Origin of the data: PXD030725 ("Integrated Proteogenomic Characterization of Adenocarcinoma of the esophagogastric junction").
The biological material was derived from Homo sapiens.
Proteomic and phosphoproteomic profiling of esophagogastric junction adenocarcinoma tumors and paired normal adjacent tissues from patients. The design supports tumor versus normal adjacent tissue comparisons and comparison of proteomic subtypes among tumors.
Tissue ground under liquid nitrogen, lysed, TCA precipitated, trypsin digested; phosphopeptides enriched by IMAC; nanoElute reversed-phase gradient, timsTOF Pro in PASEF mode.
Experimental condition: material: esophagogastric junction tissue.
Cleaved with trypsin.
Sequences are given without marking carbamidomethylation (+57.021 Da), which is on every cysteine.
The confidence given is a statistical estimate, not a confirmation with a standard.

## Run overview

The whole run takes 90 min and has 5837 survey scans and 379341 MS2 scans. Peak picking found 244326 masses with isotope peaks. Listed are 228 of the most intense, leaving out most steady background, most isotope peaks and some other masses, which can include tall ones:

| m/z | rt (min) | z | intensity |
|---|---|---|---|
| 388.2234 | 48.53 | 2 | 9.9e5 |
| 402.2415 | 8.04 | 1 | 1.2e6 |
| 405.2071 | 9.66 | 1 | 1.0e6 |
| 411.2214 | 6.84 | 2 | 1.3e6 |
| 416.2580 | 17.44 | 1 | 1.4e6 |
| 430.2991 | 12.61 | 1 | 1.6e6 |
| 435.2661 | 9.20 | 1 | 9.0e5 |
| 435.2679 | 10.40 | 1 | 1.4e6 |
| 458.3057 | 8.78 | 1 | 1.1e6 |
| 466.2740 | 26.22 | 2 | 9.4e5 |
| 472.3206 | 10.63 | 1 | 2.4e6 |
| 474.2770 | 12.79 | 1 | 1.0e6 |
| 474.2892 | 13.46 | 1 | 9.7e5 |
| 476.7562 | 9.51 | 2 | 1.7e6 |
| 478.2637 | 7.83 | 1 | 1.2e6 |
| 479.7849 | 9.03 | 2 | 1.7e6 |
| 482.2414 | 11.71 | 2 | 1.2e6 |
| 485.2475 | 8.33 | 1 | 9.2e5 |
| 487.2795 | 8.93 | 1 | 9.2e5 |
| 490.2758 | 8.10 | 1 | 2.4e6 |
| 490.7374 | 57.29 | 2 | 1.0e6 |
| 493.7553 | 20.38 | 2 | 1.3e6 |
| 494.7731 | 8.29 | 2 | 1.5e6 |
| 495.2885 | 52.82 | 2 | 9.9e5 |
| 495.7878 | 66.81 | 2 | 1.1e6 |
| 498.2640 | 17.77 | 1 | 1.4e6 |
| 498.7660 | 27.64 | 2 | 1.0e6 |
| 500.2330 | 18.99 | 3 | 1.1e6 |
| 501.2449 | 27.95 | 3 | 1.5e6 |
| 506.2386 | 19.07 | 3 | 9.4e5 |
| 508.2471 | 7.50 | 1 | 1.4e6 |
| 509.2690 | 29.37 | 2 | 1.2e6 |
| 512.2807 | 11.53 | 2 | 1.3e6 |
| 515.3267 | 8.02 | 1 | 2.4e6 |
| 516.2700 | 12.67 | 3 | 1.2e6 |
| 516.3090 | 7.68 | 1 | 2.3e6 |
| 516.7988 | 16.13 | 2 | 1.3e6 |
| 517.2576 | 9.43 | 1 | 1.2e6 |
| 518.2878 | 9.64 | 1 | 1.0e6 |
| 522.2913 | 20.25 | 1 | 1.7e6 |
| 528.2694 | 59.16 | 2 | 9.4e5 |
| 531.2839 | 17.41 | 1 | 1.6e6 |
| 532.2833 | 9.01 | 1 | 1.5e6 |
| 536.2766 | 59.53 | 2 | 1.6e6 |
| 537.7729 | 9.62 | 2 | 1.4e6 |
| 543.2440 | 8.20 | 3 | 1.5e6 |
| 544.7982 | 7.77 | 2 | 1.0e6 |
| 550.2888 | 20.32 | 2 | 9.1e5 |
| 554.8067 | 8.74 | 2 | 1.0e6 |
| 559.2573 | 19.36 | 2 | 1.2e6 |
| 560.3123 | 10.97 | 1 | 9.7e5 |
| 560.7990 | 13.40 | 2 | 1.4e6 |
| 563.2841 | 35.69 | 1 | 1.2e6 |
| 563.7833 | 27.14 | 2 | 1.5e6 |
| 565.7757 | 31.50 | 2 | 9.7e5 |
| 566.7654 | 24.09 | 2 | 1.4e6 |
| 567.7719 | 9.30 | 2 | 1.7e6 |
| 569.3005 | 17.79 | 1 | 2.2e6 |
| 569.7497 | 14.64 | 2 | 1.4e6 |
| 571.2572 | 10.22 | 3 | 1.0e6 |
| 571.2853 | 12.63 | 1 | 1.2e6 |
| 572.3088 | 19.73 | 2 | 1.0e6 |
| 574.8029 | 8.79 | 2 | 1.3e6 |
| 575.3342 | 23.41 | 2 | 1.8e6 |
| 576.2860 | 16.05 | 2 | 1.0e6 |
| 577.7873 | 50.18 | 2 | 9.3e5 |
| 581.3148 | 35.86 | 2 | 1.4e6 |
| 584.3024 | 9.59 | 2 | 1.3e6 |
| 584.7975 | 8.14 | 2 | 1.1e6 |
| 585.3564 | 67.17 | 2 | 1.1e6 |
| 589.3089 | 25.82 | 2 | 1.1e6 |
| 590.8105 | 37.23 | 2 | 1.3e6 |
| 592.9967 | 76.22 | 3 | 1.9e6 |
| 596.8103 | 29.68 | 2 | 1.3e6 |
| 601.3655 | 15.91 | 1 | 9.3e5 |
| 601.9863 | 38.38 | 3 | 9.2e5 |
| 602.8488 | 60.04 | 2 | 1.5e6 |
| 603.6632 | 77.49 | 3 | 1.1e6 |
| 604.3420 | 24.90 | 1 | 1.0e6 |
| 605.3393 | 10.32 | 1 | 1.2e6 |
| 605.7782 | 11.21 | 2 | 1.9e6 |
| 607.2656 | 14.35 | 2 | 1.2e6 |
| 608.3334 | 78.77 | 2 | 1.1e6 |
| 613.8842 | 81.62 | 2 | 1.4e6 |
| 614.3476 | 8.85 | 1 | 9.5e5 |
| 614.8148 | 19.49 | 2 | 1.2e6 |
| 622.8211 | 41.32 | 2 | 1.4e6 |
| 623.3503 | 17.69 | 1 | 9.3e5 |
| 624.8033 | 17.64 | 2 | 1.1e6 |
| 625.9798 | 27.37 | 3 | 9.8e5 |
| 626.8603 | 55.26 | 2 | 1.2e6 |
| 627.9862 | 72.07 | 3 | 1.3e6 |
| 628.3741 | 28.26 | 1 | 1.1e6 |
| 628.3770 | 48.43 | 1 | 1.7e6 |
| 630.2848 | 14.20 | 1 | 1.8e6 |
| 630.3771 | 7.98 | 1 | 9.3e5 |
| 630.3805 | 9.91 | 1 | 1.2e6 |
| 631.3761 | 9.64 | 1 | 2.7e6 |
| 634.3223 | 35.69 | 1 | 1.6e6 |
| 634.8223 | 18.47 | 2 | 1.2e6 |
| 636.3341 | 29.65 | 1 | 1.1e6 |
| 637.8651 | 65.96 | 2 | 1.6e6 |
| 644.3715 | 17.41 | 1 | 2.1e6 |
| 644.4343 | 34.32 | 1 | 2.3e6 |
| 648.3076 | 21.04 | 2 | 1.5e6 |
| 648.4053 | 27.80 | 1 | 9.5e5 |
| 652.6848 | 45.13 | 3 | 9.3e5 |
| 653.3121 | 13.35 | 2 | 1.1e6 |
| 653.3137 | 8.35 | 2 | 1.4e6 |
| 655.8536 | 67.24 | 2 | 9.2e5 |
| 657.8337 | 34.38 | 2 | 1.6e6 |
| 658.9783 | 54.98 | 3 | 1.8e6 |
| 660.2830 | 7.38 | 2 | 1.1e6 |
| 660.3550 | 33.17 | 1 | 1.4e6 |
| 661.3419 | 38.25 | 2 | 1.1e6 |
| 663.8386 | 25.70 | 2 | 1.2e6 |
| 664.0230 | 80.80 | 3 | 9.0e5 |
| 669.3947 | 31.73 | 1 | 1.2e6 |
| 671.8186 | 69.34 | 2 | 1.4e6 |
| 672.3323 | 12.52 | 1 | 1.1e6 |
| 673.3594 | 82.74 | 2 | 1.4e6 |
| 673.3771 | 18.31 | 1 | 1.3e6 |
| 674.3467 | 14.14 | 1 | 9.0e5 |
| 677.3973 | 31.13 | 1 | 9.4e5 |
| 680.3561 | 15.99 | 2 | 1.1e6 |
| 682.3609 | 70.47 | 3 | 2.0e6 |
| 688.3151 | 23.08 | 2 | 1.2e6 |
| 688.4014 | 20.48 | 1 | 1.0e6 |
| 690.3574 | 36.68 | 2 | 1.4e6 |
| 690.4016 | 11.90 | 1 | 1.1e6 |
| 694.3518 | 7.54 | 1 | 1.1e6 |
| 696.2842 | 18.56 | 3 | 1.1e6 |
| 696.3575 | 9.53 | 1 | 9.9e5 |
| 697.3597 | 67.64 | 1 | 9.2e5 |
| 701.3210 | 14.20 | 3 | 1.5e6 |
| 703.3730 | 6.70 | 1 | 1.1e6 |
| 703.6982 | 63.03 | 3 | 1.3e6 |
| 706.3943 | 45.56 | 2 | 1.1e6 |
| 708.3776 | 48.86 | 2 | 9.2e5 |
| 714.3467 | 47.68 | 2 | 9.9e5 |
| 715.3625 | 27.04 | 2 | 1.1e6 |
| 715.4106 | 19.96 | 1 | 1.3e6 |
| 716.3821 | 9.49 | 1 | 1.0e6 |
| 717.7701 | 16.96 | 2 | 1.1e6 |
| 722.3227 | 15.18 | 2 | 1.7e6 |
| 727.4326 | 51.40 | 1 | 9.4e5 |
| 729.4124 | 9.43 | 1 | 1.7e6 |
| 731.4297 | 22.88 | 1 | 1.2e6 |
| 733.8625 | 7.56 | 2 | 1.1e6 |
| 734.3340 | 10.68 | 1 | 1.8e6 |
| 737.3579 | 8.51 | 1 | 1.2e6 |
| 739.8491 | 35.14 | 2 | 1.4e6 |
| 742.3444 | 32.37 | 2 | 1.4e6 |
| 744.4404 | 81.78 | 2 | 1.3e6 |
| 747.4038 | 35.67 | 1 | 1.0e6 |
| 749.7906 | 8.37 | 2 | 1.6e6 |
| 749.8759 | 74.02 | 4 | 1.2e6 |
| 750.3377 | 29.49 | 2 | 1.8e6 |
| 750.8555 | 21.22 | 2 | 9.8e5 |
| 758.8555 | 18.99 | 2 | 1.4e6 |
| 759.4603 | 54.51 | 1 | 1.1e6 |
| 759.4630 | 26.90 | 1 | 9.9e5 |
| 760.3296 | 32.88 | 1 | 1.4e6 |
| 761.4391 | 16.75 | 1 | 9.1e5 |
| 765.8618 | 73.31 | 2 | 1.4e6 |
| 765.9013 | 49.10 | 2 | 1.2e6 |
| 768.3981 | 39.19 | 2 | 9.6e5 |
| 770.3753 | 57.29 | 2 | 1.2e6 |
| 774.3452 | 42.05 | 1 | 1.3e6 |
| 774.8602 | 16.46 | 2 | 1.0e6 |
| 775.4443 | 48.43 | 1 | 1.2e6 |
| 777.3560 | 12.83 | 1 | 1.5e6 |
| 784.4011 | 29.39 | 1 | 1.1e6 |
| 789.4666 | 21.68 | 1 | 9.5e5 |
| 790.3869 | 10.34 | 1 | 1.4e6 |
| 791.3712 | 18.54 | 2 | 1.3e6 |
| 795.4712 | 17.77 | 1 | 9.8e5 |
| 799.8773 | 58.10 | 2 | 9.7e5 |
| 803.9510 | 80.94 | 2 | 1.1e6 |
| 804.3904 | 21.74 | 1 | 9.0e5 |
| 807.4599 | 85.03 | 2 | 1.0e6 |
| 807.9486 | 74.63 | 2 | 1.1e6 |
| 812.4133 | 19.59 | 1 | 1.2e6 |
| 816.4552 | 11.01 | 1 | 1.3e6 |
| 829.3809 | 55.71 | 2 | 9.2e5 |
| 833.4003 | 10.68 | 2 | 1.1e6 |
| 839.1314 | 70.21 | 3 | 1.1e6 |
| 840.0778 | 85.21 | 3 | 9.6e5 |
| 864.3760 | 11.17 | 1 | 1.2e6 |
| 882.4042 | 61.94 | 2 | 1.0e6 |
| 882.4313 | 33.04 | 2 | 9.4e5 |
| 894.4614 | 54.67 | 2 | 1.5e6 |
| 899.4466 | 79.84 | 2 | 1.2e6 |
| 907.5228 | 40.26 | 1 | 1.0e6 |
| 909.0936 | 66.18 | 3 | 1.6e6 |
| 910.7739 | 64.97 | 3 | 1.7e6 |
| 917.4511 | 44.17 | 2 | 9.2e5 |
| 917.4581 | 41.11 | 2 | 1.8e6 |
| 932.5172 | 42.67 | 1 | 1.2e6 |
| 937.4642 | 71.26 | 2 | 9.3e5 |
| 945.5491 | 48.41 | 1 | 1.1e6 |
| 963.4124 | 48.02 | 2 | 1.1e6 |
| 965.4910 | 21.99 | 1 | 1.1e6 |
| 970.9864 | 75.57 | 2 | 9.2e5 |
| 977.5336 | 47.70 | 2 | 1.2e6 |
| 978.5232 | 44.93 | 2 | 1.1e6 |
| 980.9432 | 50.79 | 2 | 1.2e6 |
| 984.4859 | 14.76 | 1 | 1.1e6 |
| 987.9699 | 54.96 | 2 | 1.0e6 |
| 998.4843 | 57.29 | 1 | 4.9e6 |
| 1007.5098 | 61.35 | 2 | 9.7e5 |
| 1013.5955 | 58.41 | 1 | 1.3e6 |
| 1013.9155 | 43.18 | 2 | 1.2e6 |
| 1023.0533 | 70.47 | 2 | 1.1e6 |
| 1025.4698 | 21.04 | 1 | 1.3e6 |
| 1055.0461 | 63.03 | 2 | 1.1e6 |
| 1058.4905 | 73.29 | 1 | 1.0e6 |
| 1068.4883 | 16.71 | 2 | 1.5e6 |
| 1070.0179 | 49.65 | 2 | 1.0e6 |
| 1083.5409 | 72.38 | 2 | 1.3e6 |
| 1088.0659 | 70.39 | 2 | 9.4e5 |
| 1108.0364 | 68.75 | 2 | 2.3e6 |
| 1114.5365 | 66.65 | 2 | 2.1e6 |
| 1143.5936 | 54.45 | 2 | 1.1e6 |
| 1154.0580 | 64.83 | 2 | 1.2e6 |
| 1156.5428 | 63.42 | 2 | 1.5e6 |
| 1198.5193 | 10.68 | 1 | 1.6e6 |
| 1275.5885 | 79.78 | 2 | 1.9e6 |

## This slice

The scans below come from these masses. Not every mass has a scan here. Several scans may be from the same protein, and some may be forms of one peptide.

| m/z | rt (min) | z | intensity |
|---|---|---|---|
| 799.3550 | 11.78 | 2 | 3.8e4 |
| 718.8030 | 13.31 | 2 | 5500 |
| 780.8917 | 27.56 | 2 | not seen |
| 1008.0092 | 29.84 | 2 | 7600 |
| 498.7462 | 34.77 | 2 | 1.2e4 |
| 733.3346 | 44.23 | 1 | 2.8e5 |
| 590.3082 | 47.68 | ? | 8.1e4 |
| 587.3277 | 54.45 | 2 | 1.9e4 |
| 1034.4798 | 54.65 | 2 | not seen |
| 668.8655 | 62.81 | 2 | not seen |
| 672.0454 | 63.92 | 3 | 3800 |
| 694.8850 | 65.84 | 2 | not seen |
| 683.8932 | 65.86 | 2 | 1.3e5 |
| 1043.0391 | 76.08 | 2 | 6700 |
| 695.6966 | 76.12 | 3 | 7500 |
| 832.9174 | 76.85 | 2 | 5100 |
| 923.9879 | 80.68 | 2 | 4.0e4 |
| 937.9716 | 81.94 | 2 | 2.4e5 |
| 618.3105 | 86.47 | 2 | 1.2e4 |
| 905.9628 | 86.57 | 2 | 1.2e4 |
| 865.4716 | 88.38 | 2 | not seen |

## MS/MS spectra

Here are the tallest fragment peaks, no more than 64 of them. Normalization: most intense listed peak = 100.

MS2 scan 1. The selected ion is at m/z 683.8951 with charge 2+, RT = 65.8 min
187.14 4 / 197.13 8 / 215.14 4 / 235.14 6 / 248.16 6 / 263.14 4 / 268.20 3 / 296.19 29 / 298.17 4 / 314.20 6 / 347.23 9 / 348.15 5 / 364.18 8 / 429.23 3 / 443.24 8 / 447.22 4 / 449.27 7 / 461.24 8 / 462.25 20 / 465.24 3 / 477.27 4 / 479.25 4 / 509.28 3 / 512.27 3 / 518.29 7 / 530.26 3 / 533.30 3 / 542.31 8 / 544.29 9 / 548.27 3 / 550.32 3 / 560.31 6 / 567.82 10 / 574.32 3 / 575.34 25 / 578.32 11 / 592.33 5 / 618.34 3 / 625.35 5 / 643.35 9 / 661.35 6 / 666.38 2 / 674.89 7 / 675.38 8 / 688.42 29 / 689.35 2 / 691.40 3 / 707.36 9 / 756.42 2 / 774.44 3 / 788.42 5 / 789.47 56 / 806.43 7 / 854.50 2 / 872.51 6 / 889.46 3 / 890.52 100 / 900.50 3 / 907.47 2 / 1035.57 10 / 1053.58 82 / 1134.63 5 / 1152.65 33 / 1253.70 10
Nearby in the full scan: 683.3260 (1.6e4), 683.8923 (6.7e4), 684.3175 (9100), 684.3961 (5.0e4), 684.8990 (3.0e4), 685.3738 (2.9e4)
Rank 1: LTVYTTLIDVTK - 0.99
Peak labels:
248.16	y2
347.23	y3
462.25	y4
575.34	y5
688.42	y6
789.47	y7
890.52	y8
1053.58	y9
1152.65	y10
1253.70	y11
215.14	b2
314.20	b3
477.27	b4
578.32	b5
872.51	y8-H2O
1035.57	y9-H2O
518.29	y9-H2O^2
1134.63	y10-H2O
567.82	y10-H2O^2
618.34	y11-H2O^2
197.13	b2-H2O
296.19	b3-H2O
560.31	b5-H2O
661.35	b6-H2O
774.44	b7-H2O
187.14	a2
449.27	a4
550.32	a5
674.89	precursor-H2O^2
675.38	precursor-NH3^2
235.14	internal VY-CO
263.14	internal VY
364.18	internal TVY
429.23	internal IDVT
465.24	internal TVYT
479.25	internal YTTL

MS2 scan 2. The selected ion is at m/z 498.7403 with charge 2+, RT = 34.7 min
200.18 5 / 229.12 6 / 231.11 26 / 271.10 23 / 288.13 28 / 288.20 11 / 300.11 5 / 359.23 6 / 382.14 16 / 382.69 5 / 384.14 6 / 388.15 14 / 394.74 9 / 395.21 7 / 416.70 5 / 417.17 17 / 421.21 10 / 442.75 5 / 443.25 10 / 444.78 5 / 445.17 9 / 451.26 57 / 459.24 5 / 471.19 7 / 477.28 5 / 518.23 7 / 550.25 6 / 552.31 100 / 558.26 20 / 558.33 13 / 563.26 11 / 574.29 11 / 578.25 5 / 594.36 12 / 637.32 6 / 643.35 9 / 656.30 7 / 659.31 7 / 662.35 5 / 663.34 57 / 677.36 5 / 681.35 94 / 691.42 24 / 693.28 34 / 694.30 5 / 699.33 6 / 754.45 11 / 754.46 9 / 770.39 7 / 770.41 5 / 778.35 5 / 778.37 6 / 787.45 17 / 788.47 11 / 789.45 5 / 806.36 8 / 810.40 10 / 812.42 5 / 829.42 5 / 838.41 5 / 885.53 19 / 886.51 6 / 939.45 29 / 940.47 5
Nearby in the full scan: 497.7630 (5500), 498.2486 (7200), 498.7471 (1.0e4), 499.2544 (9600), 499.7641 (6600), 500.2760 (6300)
Rank 1: GQ(-nh3)FETYLR - 0.70
Peak labels:
451.26	y3
552.31	y4
681.35	y5
939.45	y7
445.17	b4
663.34	y5-H2O
810.40	y6-H2O
288.13	a3
417.17	a4
388.15	internal Q(-nh3)FE

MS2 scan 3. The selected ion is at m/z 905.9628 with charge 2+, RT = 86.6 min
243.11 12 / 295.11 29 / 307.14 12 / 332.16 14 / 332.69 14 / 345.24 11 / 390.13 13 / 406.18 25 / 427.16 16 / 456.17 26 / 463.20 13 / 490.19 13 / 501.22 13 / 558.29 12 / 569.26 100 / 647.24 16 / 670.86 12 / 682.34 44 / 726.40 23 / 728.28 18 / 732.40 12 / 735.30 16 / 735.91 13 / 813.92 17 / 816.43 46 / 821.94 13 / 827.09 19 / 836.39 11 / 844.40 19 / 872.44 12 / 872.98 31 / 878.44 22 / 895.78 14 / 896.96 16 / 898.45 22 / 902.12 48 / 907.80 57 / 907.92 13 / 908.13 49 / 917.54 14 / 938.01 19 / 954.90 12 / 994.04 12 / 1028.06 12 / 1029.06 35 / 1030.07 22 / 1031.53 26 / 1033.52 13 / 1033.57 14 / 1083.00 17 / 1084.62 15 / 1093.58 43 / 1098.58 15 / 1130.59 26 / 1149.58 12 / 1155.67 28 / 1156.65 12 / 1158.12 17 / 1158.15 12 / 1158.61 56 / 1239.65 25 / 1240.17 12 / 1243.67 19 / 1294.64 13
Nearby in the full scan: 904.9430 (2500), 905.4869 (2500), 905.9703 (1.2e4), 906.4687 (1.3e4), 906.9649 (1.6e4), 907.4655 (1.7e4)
Rank 1: MFETM(ox)AIEIEQLLAR - 0.40 or M(ox)FETMAIEIEQLLAR - 0.20
Positional isomers that this scan does not fully resolve.
Peak labels (top candidate):
1084.62	y9
1155.67	y10
896.96	precursor-H2O^2

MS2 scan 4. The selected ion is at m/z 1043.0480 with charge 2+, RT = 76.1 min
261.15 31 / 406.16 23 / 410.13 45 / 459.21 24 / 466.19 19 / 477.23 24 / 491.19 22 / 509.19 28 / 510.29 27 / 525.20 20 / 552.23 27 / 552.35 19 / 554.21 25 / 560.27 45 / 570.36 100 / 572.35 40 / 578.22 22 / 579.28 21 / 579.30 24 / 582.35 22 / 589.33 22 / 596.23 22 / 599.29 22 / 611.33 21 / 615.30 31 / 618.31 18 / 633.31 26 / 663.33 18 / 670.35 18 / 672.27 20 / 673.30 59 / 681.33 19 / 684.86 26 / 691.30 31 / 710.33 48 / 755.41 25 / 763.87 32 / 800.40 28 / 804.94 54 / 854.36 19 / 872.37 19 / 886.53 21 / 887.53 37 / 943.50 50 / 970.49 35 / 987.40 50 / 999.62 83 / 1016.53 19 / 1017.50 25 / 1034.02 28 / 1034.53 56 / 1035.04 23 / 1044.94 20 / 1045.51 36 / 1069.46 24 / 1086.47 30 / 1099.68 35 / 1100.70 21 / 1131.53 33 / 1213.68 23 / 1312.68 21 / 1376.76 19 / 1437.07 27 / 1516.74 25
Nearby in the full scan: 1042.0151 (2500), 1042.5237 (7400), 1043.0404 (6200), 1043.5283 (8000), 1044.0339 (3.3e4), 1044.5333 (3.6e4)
Rank 1: ISFETMYDVLSTKPVLNK - 0.90
Peak labels:
261.15	y2
570.36	y5
886.53	y8
999.62	y9
1213.68	y11
1376.76	y12
804.94	y14^2
477.23	b4
872.37	b7
987.40	b8
1086.47	b9
560.27	b5-H2O
691.30	b6-H2O
854.36	b7-H2O
1034.02	precursor-H2O^2
1034.53	precursor-NH3^2
410.13	internal MYD

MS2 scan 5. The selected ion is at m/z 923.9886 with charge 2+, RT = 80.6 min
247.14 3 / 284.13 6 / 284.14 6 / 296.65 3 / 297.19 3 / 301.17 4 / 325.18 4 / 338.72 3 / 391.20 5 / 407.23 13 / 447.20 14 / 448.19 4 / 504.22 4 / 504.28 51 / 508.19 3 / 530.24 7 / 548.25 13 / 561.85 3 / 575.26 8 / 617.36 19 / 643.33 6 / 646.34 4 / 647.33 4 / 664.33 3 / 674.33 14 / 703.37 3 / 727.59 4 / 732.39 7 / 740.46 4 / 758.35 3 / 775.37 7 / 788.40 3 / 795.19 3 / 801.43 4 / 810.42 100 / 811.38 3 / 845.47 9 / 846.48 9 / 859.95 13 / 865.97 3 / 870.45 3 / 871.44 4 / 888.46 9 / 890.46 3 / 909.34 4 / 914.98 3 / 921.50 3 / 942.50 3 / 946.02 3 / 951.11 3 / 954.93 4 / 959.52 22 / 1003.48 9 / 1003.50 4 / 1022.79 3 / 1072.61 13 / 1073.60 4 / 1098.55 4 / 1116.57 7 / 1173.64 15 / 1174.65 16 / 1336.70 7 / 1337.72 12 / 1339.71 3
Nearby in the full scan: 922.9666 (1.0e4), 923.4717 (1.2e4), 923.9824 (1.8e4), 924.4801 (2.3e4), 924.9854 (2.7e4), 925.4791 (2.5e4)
Rank 1: GAVPWYTINLDLPPYK - 0.99
Peak labels:
407.23	y3
504.28	y4
617.36	y5
732.39	y6
845.47	y7
959.52	y8
1072.61	y9
1173.64	y10
1336.70	y11
810.42	y13^2
859.95	y14^2
325.18	b4
674.33	b6
775.37	b7
888.46	b8
942.50	y8-NH3
801.43	y13-H2O^2
870.45	b8-H2O
1098.55	b10-NH3
914.98	precursor-H2O^2
447.20	internal PWY
548.25	internal PWYT
846.48	y7 M+1
1174.65	y10 M+1

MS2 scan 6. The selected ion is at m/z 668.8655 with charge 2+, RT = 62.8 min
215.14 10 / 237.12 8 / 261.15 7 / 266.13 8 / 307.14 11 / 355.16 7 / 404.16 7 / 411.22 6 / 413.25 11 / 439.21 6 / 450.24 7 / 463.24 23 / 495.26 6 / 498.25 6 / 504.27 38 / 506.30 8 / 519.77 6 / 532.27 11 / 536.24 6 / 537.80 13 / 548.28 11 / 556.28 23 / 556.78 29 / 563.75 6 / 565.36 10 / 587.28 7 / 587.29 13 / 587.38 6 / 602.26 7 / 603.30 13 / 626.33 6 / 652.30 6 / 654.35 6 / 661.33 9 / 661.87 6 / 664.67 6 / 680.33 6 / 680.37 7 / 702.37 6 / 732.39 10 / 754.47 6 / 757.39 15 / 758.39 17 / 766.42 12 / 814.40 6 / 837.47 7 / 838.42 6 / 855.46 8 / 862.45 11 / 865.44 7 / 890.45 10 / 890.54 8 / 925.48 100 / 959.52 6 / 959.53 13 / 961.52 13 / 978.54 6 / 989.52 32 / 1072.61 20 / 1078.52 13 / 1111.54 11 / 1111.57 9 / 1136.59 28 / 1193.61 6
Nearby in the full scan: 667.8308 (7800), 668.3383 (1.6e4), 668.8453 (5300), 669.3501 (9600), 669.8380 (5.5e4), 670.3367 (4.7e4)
Relative to scan 5, the neutral mass is about 510.25 Da lighter. Shared peaks include that scan's y4, y6, y8 and y9.
Rank 1: YTINLDLPPYK - 0.75
Peak labels:
504.27	y4
732.39	y6
959.52	y8
1072.61	y9
237.12	a2

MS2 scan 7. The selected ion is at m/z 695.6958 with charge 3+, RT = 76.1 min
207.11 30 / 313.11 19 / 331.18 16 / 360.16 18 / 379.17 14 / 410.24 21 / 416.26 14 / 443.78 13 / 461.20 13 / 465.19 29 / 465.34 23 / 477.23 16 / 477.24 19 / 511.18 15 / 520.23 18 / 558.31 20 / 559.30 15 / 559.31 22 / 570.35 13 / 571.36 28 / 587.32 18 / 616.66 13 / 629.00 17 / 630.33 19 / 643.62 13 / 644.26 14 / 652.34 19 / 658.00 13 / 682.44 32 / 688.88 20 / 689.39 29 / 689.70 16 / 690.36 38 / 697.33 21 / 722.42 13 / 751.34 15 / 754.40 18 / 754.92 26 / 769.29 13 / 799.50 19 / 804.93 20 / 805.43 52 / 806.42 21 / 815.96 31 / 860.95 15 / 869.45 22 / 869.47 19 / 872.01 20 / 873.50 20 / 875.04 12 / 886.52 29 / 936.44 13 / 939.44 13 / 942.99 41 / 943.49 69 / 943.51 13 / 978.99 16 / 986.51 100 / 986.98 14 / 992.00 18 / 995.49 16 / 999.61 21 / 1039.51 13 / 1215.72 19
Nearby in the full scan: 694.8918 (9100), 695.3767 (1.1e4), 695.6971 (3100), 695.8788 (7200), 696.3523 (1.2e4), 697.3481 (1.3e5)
Same neutral mass as scan 4, at another charge and at about the same time. Recurring here: scan 4's b4, y5, y8, y9 and y14^2.
Rank 1: ISFETMYDVLSTKPVLNK - 0.99
Peak labels:
570.35	y5
799.50	y7
886.52	y8
443.78	y8^2
999.61	y9
688.88	y12^2
754.40	y13^2
804.93	y14^2
869.45	y15^2
942.99	y16^2
629.00	y16^3
986.51	y17^2
477.24	b4
860.95	y15-NH3^2
689.70	precursor-H2O^3
465.19	internal SFET
943.49	y16^2 M+1

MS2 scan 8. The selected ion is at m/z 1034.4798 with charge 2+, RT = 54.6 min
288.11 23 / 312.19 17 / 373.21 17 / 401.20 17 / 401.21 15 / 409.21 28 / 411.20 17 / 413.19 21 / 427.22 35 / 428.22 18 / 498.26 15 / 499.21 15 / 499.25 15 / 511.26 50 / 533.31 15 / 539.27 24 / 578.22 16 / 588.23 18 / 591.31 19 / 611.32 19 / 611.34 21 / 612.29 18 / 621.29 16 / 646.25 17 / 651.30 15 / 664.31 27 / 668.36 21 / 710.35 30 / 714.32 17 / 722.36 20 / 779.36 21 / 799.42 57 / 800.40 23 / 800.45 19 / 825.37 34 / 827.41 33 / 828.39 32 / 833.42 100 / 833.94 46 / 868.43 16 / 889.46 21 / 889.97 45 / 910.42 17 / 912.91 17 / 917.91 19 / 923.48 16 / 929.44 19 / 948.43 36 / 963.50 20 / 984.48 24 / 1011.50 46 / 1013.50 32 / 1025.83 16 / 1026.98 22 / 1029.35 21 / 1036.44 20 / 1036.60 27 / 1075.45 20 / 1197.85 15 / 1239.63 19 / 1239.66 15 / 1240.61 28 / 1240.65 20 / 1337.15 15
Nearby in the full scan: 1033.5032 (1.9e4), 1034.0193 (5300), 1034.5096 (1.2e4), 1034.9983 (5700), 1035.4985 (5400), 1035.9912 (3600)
Rank 1: TFYVQADSPEEMHSWIK - 0.90
Peak labels:
533.31	y4
779.36	y13^2
910.42	y15^2
511.26	b4
710.35	b6
825.37	b7

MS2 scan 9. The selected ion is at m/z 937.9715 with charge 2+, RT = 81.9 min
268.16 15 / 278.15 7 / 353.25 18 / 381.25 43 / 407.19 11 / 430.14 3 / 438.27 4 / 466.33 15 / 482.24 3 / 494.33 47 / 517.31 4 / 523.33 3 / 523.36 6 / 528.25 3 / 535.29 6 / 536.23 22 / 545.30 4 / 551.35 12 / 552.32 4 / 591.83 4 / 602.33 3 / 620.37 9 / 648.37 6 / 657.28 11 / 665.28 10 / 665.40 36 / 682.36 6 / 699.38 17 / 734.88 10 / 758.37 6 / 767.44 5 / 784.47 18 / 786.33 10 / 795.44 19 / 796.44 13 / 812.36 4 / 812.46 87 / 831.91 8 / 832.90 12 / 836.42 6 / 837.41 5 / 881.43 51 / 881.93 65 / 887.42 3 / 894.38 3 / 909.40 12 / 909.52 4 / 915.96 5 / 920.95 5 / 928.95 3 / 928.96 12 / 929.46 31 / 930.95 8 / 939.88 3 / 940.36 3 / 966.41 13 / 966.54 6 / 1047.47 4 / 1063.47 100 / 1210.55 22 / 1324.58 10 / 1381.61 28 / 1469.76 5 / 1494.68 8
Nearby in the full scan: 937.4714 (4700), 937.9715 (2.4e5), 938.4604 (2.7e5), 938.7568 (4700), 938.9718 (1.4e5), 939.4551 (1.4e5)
Rank 1: LPGLLGNFPGPFEEEMK - 0.99
Peak labels:
278.15	y2
407.19	y3
536.23	y4
665.28	y5
812.36	y6
909.40	y7
966.41	y8
1063.47	y9
1210.55	y10
1324.58	y11
1381.61	y12
1494.68	y13
832.90	y15^2
881.43	y16^2
268.16	b3
381.25	b4
494.33	b5
551.35	b6
665.40	b7
812.46	b8
909.52	b9
966.54	b10
648.37	b7-NH3
795.44	b8-NH3
353.25	a4
466.33	a5
523.36	a6
784.47	a8
928.96	precursor-H2O^2
929.46	precursor-NH3^2
438.27	internal PGLLG
552.32	internal PGLLGN
657.28	internal PGPFEE
881.93	y16^2 M+1

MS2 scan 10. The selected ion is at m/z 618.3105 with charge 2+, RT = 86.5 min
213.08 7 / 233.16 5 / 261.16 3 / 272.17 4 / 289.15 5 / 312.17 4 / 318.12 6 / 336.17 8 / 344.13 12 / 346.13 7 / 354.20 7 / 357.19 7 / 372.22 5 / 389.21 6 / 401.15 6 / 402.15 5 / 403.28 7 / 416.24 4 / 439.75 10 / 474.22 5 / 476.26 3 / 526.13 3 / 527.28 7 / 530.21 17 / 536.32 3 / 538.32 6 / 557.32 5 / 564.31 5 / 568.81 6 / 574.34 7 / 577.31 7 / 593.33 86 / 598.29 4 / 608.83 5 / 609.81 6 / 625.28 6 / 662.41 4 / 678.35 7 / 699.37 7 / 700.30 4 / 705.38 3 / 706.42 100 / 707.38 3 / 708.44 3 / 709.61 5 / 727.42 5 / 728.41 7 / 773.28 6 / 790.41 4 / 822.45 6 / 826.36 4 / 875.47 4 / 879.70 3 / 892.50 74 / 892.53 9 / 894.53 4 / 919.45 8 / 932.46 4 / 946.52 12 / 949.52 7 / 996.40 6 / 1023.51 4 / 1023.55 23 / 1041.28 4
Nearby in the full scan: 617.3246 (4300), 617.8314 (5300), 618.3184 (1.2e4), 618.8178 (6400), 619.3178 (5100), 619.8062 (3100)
Rank 1: D(-h2o)VM(ox)WIGFLTR - 0.40
Peak labels:
536.32	y4
593.33	y5
706.42	y6
892.50	y7
344.13	b3
530.21	b4
700.30	b6
372.22	y3-NH3
875.47	y7-NH3
625.28	b5-H2O
609.81	precursor-NH3^2
233.16	internal FL-CO
261.16	internal FL

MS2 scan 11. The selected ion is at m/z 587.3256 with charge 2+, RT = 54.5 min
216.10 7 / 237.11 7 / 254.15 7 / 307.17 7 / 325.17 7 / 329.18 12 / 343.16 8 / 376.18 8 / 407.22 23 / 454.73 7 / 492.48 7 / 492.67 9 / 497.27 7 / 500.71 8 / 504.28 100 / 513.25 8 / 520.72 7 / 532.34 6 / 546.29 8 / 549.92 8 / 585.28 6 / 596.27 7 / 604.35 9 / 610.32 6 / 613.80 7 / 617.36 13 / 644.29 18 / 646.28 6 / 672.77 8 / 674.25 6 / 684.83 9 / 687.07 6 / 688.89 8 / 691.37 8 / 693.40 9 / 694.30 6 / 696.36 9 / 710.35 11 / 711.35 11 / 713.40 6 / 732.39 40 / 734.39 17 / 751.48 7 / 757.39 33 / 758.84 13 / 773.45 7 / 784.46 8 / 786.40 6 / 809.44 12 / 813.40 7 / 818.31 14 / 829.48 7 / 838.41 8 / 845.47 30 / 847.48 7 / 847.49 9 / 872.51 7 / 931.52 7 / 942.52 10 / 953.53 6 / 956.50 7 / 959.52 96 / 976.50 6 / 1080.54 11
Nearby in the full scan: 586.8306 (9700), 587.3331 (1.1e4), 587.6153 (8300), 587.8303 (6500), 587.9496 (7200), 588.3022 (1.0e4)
Against scan 5, the neutral mass is about 673.33 Da lighter. The peaks in common include scan 5's y3, y4, y5, y6, y7 and y8.
Rank 1: TINLDLPPYK - 0.99
Peak labels:
407.22	y3
504.28	y4
617.36	y5
732.39	y6
845.47	y7
959.52	y8
329.18	b3
343.16	internal NLD

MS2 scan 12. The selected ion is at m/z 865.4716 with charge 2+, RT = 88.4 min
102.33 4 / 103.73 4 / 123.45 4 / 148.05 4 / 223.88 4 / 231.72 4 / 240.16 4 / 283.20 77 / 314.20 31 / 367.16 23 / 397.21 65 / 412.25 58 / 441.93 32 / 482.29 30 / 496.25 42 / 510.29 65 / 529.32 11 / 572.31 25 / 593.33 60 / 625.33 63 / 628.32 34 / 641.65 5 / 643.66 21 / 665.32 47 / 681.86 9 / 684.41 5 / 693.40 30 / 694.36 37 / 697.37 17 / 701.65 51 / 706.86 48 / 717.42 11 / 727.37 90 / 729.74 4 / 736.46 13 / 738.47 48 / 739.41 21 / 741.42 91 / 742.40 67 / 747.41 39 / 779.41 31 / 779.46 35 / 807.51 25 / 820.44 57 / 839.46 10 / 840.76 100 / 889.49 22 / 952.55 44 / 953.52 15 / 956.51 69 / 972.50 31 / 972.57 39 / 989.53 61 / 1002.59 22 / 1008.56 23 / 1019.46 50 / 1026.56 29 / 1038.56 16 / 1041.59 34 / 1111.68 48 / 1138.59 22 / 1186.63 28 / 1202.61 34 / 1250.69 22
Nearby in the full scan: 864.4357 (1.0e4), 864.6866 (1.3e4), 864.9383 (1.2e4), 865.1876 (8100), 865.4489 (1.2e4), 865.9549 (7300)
Rank 1: GIAAVTDIPLGEIISFN - 0.99
Peak labels:
367.16	y3
593.33	y5
779.41	y7
989.53	y9
412.25	b5
628.32	b7
741.42	b8
1008.56	b11
1250.69	b13
972.50	y9-NH3
820.44	b9-H2O

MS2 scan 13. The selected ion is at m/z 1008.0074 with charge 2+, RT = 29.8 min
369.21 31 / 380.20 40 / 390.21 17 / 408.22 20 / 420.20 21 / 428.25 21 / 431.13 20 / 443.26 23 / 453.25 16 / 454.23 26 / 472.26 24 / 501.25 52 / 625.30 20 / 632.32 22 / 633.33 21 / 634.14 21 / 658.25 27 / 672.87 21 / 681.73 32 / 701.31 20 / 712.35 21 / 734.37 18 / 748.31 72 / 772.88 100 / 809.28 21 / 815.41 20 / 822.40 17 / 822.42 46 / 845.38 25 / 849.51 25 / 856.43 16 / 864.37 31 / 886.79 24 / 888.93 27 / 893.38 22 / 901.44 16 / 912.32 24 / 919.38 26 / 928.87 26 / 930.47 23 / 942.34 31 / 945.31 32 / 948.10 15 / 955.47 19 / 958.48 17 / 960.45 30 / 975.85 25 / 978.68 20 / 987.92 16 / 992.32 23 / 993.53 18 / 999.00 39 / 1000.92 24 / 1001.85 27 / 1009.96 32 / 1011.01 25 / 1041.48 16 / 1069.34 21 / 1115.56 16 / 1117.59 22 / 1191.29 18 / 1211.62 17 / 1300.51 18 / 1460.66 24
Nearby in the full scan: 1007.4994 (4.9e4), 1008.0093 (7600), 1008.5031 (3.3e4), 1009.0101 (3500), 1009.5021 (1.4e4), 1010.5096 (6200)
Rank 1: no reliable match

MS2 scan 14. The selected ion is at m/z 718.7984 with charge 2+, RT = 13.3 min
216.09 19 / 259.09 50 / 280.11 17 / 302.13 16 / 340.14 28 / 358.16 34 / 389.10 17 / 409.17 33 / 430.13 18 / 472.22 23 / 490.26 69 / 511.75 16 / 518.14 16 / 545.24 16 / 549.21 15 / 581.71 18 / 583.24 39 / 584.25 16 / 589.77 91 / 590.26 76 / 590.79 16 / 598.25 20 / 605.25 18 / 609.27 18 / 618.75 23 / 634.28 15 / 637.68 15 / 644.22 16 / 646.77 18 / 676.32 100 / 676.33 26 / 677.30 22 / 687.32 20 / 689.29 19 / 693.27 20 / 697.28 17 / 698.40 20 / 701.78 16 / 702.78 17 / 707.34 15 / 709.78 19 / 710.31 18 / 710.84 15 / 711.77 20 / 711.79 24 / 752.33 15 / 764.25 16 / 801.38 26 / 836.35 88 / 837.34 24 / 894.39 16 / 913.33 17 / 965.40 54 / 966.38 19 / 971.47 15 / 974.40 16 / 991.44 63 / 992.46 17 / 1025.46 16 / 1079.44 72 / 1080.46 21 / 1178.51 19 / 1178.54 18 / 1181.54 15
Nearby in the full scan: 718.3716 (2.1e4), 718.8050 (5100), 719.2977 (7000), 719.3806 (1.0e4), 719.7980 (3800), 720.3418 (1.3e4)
Rank 1: EEVNECGESIDR - 0.99
Peak labels:
490.26	y4
676.33	y6
836.35	y7
965.40	y8
1079.44	y9
1178.51	y10
589.77	y10^2
259.09	b2
358.16	b3
583.24	b5-H2O
709.78	precursor-H2O^2

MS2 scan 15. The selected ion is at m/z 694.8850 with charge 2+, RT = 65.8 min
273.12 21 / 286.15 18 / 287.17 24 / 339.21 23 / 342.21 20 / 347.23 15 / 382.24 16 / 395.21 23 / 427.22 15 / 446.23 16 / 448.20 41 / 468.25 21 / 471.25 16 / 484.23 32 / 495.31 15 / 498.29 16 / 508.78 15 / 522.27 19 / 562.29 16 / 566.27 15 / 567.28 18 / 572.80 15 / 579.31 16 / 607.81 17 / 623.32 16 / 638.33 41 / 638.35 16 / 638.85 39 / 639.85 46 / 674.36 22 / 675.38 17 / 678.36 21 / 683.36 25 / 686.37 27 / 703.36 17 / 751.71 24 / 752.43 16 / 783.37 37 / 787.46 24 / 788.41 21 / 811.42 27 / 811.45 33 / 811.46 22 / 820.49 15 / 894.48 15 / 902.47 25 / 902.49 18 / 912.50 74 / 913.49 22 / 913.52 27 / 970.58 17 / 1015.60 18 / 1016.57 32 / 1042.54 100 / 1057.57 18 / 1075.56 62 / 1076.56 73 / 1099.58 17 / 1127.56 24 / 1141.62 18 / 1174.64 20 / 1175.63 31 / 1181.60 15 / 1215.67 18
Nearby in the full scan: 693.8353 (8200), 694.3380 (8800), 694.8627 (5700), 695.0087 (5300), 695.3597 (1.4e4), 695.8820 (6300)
Compared with scan 1, this peptide measures about 21.98 Da heavier. Shared peaks include that scan's y3. Shifted by that mass: that scan's y4 to 484.23, y7 to 811.45, y8 to 912.50, y9 to 1075.56, y10 to 1174.64.
Rank 1: LTVYTTLIDVTK plus a sodium ion in place of a proton (+21.982 Da), site not determined - 0.90
Peak labels:
347.23	y3
484.23	y4
811.45	y7
912.50	y8
1075.56	y9
1174.64	y10
638.35	y11^2
1042.54	b9
1141.62	b10
579.31	y5-H2O
894.48	y8-H2O
1057.57	y9-H2O
686.37	precursor-NH3^2
1076.56	y9 M+1

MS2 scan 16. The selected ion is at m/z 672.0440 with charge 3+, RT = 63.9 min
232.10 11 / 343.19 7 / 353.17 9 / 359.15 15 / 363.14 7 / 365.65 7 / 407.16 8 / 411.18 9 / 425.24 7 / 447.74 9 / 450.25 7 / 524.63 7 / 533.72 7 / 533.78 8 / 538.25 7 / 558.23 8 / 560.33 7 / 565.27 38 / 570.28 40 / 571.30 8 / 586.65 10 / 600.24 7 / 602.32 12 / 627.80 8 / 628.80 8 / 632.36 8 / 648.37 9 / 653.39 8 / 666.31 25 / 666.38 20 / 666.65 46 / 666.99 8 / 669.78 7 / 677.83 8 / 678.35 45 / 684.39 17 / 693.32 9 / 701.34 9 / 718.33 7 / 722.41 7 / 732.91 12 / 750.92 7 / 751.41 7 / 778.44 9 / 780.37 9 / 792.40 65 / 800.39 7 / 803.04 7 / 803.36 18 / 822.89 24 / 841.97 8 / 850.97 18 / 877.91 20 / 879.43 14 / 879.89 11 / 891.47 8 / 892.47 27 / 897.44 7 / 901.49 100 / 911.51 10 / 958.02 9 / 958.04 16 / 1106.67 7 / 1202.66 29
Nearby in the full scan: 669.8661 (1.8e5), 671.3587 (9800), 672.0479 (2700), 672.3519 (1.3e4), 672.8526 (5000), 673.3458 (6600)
Rank 1: VITEQLKPLTVNLDFQR - 0.99
Peak labels:
450.25	y3
565.27	y4
678.35	y5
792.40	y6
891.47	y7
1202.66	y10
722.41	y12^2
850.97	y14^2
901.49	y15^2
958.04	y16^2
571.30	b5
684.39	b6
841.97	y14-H2O^2
425.24	b4-H2O
911.51	b16-H2O^2
666.38	precursor-NH3^3

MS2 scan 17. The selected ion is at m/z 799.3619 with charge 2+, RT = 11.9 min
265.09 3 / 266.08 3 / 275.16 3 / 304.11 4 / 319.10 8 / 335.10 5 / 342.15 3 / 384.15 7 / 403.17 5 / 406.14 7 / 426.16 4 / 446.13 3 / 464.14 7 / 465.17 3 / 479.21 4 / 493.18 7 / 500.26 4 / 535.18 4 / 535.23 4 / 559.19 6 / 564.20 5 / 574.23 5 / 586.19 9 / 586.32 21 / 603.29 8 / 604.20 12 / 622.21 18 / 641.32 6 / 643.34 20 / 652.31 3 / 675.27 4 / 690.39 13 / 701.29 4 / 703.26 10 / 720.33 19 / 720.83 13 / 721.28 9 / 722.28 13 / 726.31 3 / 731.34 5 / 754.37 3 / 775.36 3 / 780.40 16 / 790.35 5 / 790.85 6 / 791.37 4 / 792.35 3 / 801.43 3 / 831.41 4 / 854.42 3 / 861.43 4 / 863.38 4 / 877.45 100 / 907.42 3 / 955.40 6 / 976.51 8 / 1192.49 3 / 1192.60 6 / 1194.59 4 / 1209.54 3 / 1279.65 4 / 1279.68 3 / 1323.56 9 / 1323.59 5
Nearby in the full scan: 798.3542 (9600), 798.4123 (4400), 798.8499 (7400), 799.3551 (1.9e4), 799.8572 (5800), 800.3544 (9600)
Rank 1: SACSSEVPHGPVDQK - 0.99
Peak labels:
586.32	y5
643.34	y6
780.40	y7
877.45	y8
976.51	y9
1192.60	y11
1279.65	y12
720.33	y13^2
319.10	b3
406.14	b4
493.18	b5
622.21	b6
721.28	b7
955.40	b9
1323.56	b13
726.31	b14^2
604.20	b6-H2O
703.26	b7-H2O
465.17	a5
790.35	precursor-H2O^2
790.85	precursor-NH3^2
304.11	internal SSE
335.10	internal CSS
464.14	internal CSSE
603.29	internal PHGPVD

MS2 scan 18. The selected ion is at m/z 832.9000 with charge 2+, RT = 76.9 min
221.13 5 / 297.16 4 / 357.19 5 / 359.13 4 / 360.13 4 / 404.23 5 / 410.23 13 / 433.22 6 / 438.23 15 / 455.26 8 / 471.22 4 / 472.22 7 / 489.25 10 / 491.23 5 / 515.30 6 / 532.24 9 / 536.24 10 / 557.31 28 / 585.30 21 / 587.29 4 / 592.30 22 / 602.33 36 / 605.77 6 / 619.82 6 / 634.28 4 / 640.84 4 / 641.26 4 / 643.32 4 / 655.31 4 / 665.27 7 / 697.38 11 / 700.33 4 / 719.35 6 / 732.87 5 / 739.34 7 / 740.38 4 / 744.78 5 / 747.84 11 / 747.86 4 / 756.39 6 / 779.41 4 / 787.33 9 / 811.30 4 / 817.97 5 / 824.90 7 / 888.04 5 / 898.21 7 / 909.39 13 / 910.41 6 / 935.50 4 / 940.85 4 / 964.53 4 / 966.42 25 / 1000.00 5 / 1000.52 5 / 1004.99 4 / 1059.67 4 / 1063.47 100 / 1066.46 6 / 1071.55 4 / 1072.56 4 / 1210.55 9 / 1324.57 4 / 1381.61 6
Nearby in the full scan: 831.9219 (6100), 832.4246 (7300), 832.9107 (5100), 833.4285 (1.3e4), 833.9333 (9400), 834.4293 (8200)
Compared with scan 9, the neutral mass is about 210.14 Da lighter. The peaks in common include that scan's y4, y5, y7, y8, y9, y10, y11 and y12. Moved by the same mass: scan 9's b7 to 455.26 (b5 here), b8 to 602.33 (b6 here), b10 to 756.39 (b8 here).
Rank 1: GLLGNFPGPFEEEMK - 0.99
Peak labels:
536.24	y4
665.27	y5
909.39	y7
966.42	y8
1063.47	y9
532.24	y9^2
1210.55	y10
605.77	y10^2
1324.57	y11
1381.61	y12
747.84	y13^2
455.26	b5
602.33	b6
756.39	b8
1000.52	b10
739.34	y13-NH3^2
438.23	b5-NH3
585.30	b6-NH3

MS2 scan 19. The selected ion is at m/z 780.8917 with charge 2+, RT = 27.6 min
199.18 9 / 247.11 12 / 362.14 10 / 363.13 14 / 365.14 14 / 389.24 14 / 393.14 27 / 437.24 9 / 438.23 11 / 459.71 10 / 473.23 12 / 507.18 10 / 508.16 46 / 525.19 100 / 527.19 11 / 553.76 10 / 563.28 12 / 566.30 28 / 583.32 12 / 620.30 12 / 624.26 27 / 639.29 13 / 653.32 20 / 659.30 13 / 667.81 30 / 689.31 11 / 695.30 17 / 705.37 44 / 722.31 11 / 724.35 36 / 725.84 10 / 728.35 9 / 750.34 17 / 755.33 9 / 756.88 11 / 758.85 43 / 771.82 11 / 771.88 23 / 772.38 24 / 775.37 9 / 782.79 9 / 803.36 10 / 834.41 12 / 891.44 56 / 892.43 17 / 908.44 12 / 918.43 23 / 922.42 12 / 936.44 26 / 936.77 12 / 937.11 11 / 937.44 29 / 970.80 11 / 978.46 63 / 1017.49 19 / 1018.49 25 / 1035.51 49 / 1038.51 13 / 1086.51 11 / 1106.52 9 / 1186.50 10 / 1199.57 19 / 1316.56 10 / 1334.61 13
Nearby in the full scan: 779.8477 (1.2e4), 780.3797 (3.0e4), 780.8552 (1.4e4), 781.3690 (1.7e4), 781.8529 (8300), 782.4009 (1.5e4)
Rank 1: ILGGNQSGEGCVITR - 0.99
Peak labels:
389.24	y3
705.37	y6
834.41	y7
891.44	y8
978.46	y9
1106.52	y10
553.76	y10^2
639.29	y12^2
1334.61	y13
667.81	y13^2
724.35	y14^2
583.32	b6
659.30	y13-NH3^2
437.24	b5-H2O
438.23	b5-NH3
566.30	b6-NH3
653.32	b7-NH3
199.18	a2
771.88	precursor-H2O^2
772.38	precursor-NH3^2

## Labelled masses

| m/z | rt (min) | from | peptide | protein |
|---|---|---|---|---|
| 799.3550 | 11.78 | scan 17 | SACSSEVPHGPVDQK | BAG2 |
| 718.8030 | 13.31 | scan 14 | EEVNECGESIDR | PLEKHA1 |
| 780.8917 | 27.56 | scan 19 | ILGGNQSGEGCVITR | ASAH1 |
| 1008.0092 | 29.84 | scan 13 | unassigned | - |
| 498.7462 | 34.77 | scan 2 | GQ(-nh3)FETYLR (uncertain) | ASAH1, if the peptide is right |
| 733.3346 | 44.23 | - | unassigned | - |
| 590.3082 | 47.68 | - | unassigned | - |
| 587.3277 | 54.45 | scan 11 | TINLDLPPYK | ASAH1 |
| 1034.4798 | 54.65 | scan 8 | TFYVQADSPEEMHSWIK | PLEKHA1 |
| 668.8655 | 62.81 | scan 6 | YTINLDLPPYK (uncertain) | ASAH1, if the peptide is right |
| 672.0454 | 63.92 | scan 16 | VITEQLKPLTVNLDFQR | ASAH1 |
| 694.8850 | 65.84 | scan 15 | LTVYTTLIDVTK with a sodium ion in place of a proton (+21.982 Da) (unlocalised) | ASAH1 |
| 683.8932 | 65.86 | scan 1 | LTVYTTLIDVTK | ASAH1 |
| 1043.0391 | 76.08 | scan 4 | ISFETMYDVLSTKPVLNK | ASAH1 |
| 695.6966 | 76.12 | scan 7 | ISFETMYDVLSTKPVLNK | ASAH1 |
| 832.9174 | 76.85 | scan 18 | GLLGNFPGPFEEEMK | ASAH1 |
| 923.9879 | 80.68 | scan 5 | GAVPWYTINLDLPPYK | ASAH1 |
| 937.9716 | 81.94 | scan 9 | LPGLLGNFPGPFEEEMK | ASAH1 |
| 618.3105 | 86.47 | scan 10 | D(-h2o)VM(ox)WIGFLTR (only a guess) | ASAH1, if the peptide is right |
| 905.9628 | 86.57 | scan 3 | MFETM(ox)AIEIEQLLAR (only a guess) | GOSR1, if the peptide is right |
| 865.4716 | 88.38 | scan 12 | GIAAVTDIPLGEIISFN | ASAH1 |

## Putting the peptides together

- Scans 1, 4, 5, 7, 9, 11, 12, 15, 16, 18 and 19: 9 peptides of Acid ceramidase (ASAH1, Q13510). These scans cover residues 45-60, 101-134, 177-193, 282-296 and 349-378 of its 395 residues. Scans 2, 6 and 10 may belong here too.
- Scans 8 and 14: 2 peptides of Pleckstrin homology domain-containing family A member 1 (PLEKHA1, Q9HB21). These scans cover residues 158-169 and 266-282 of its 404 residues.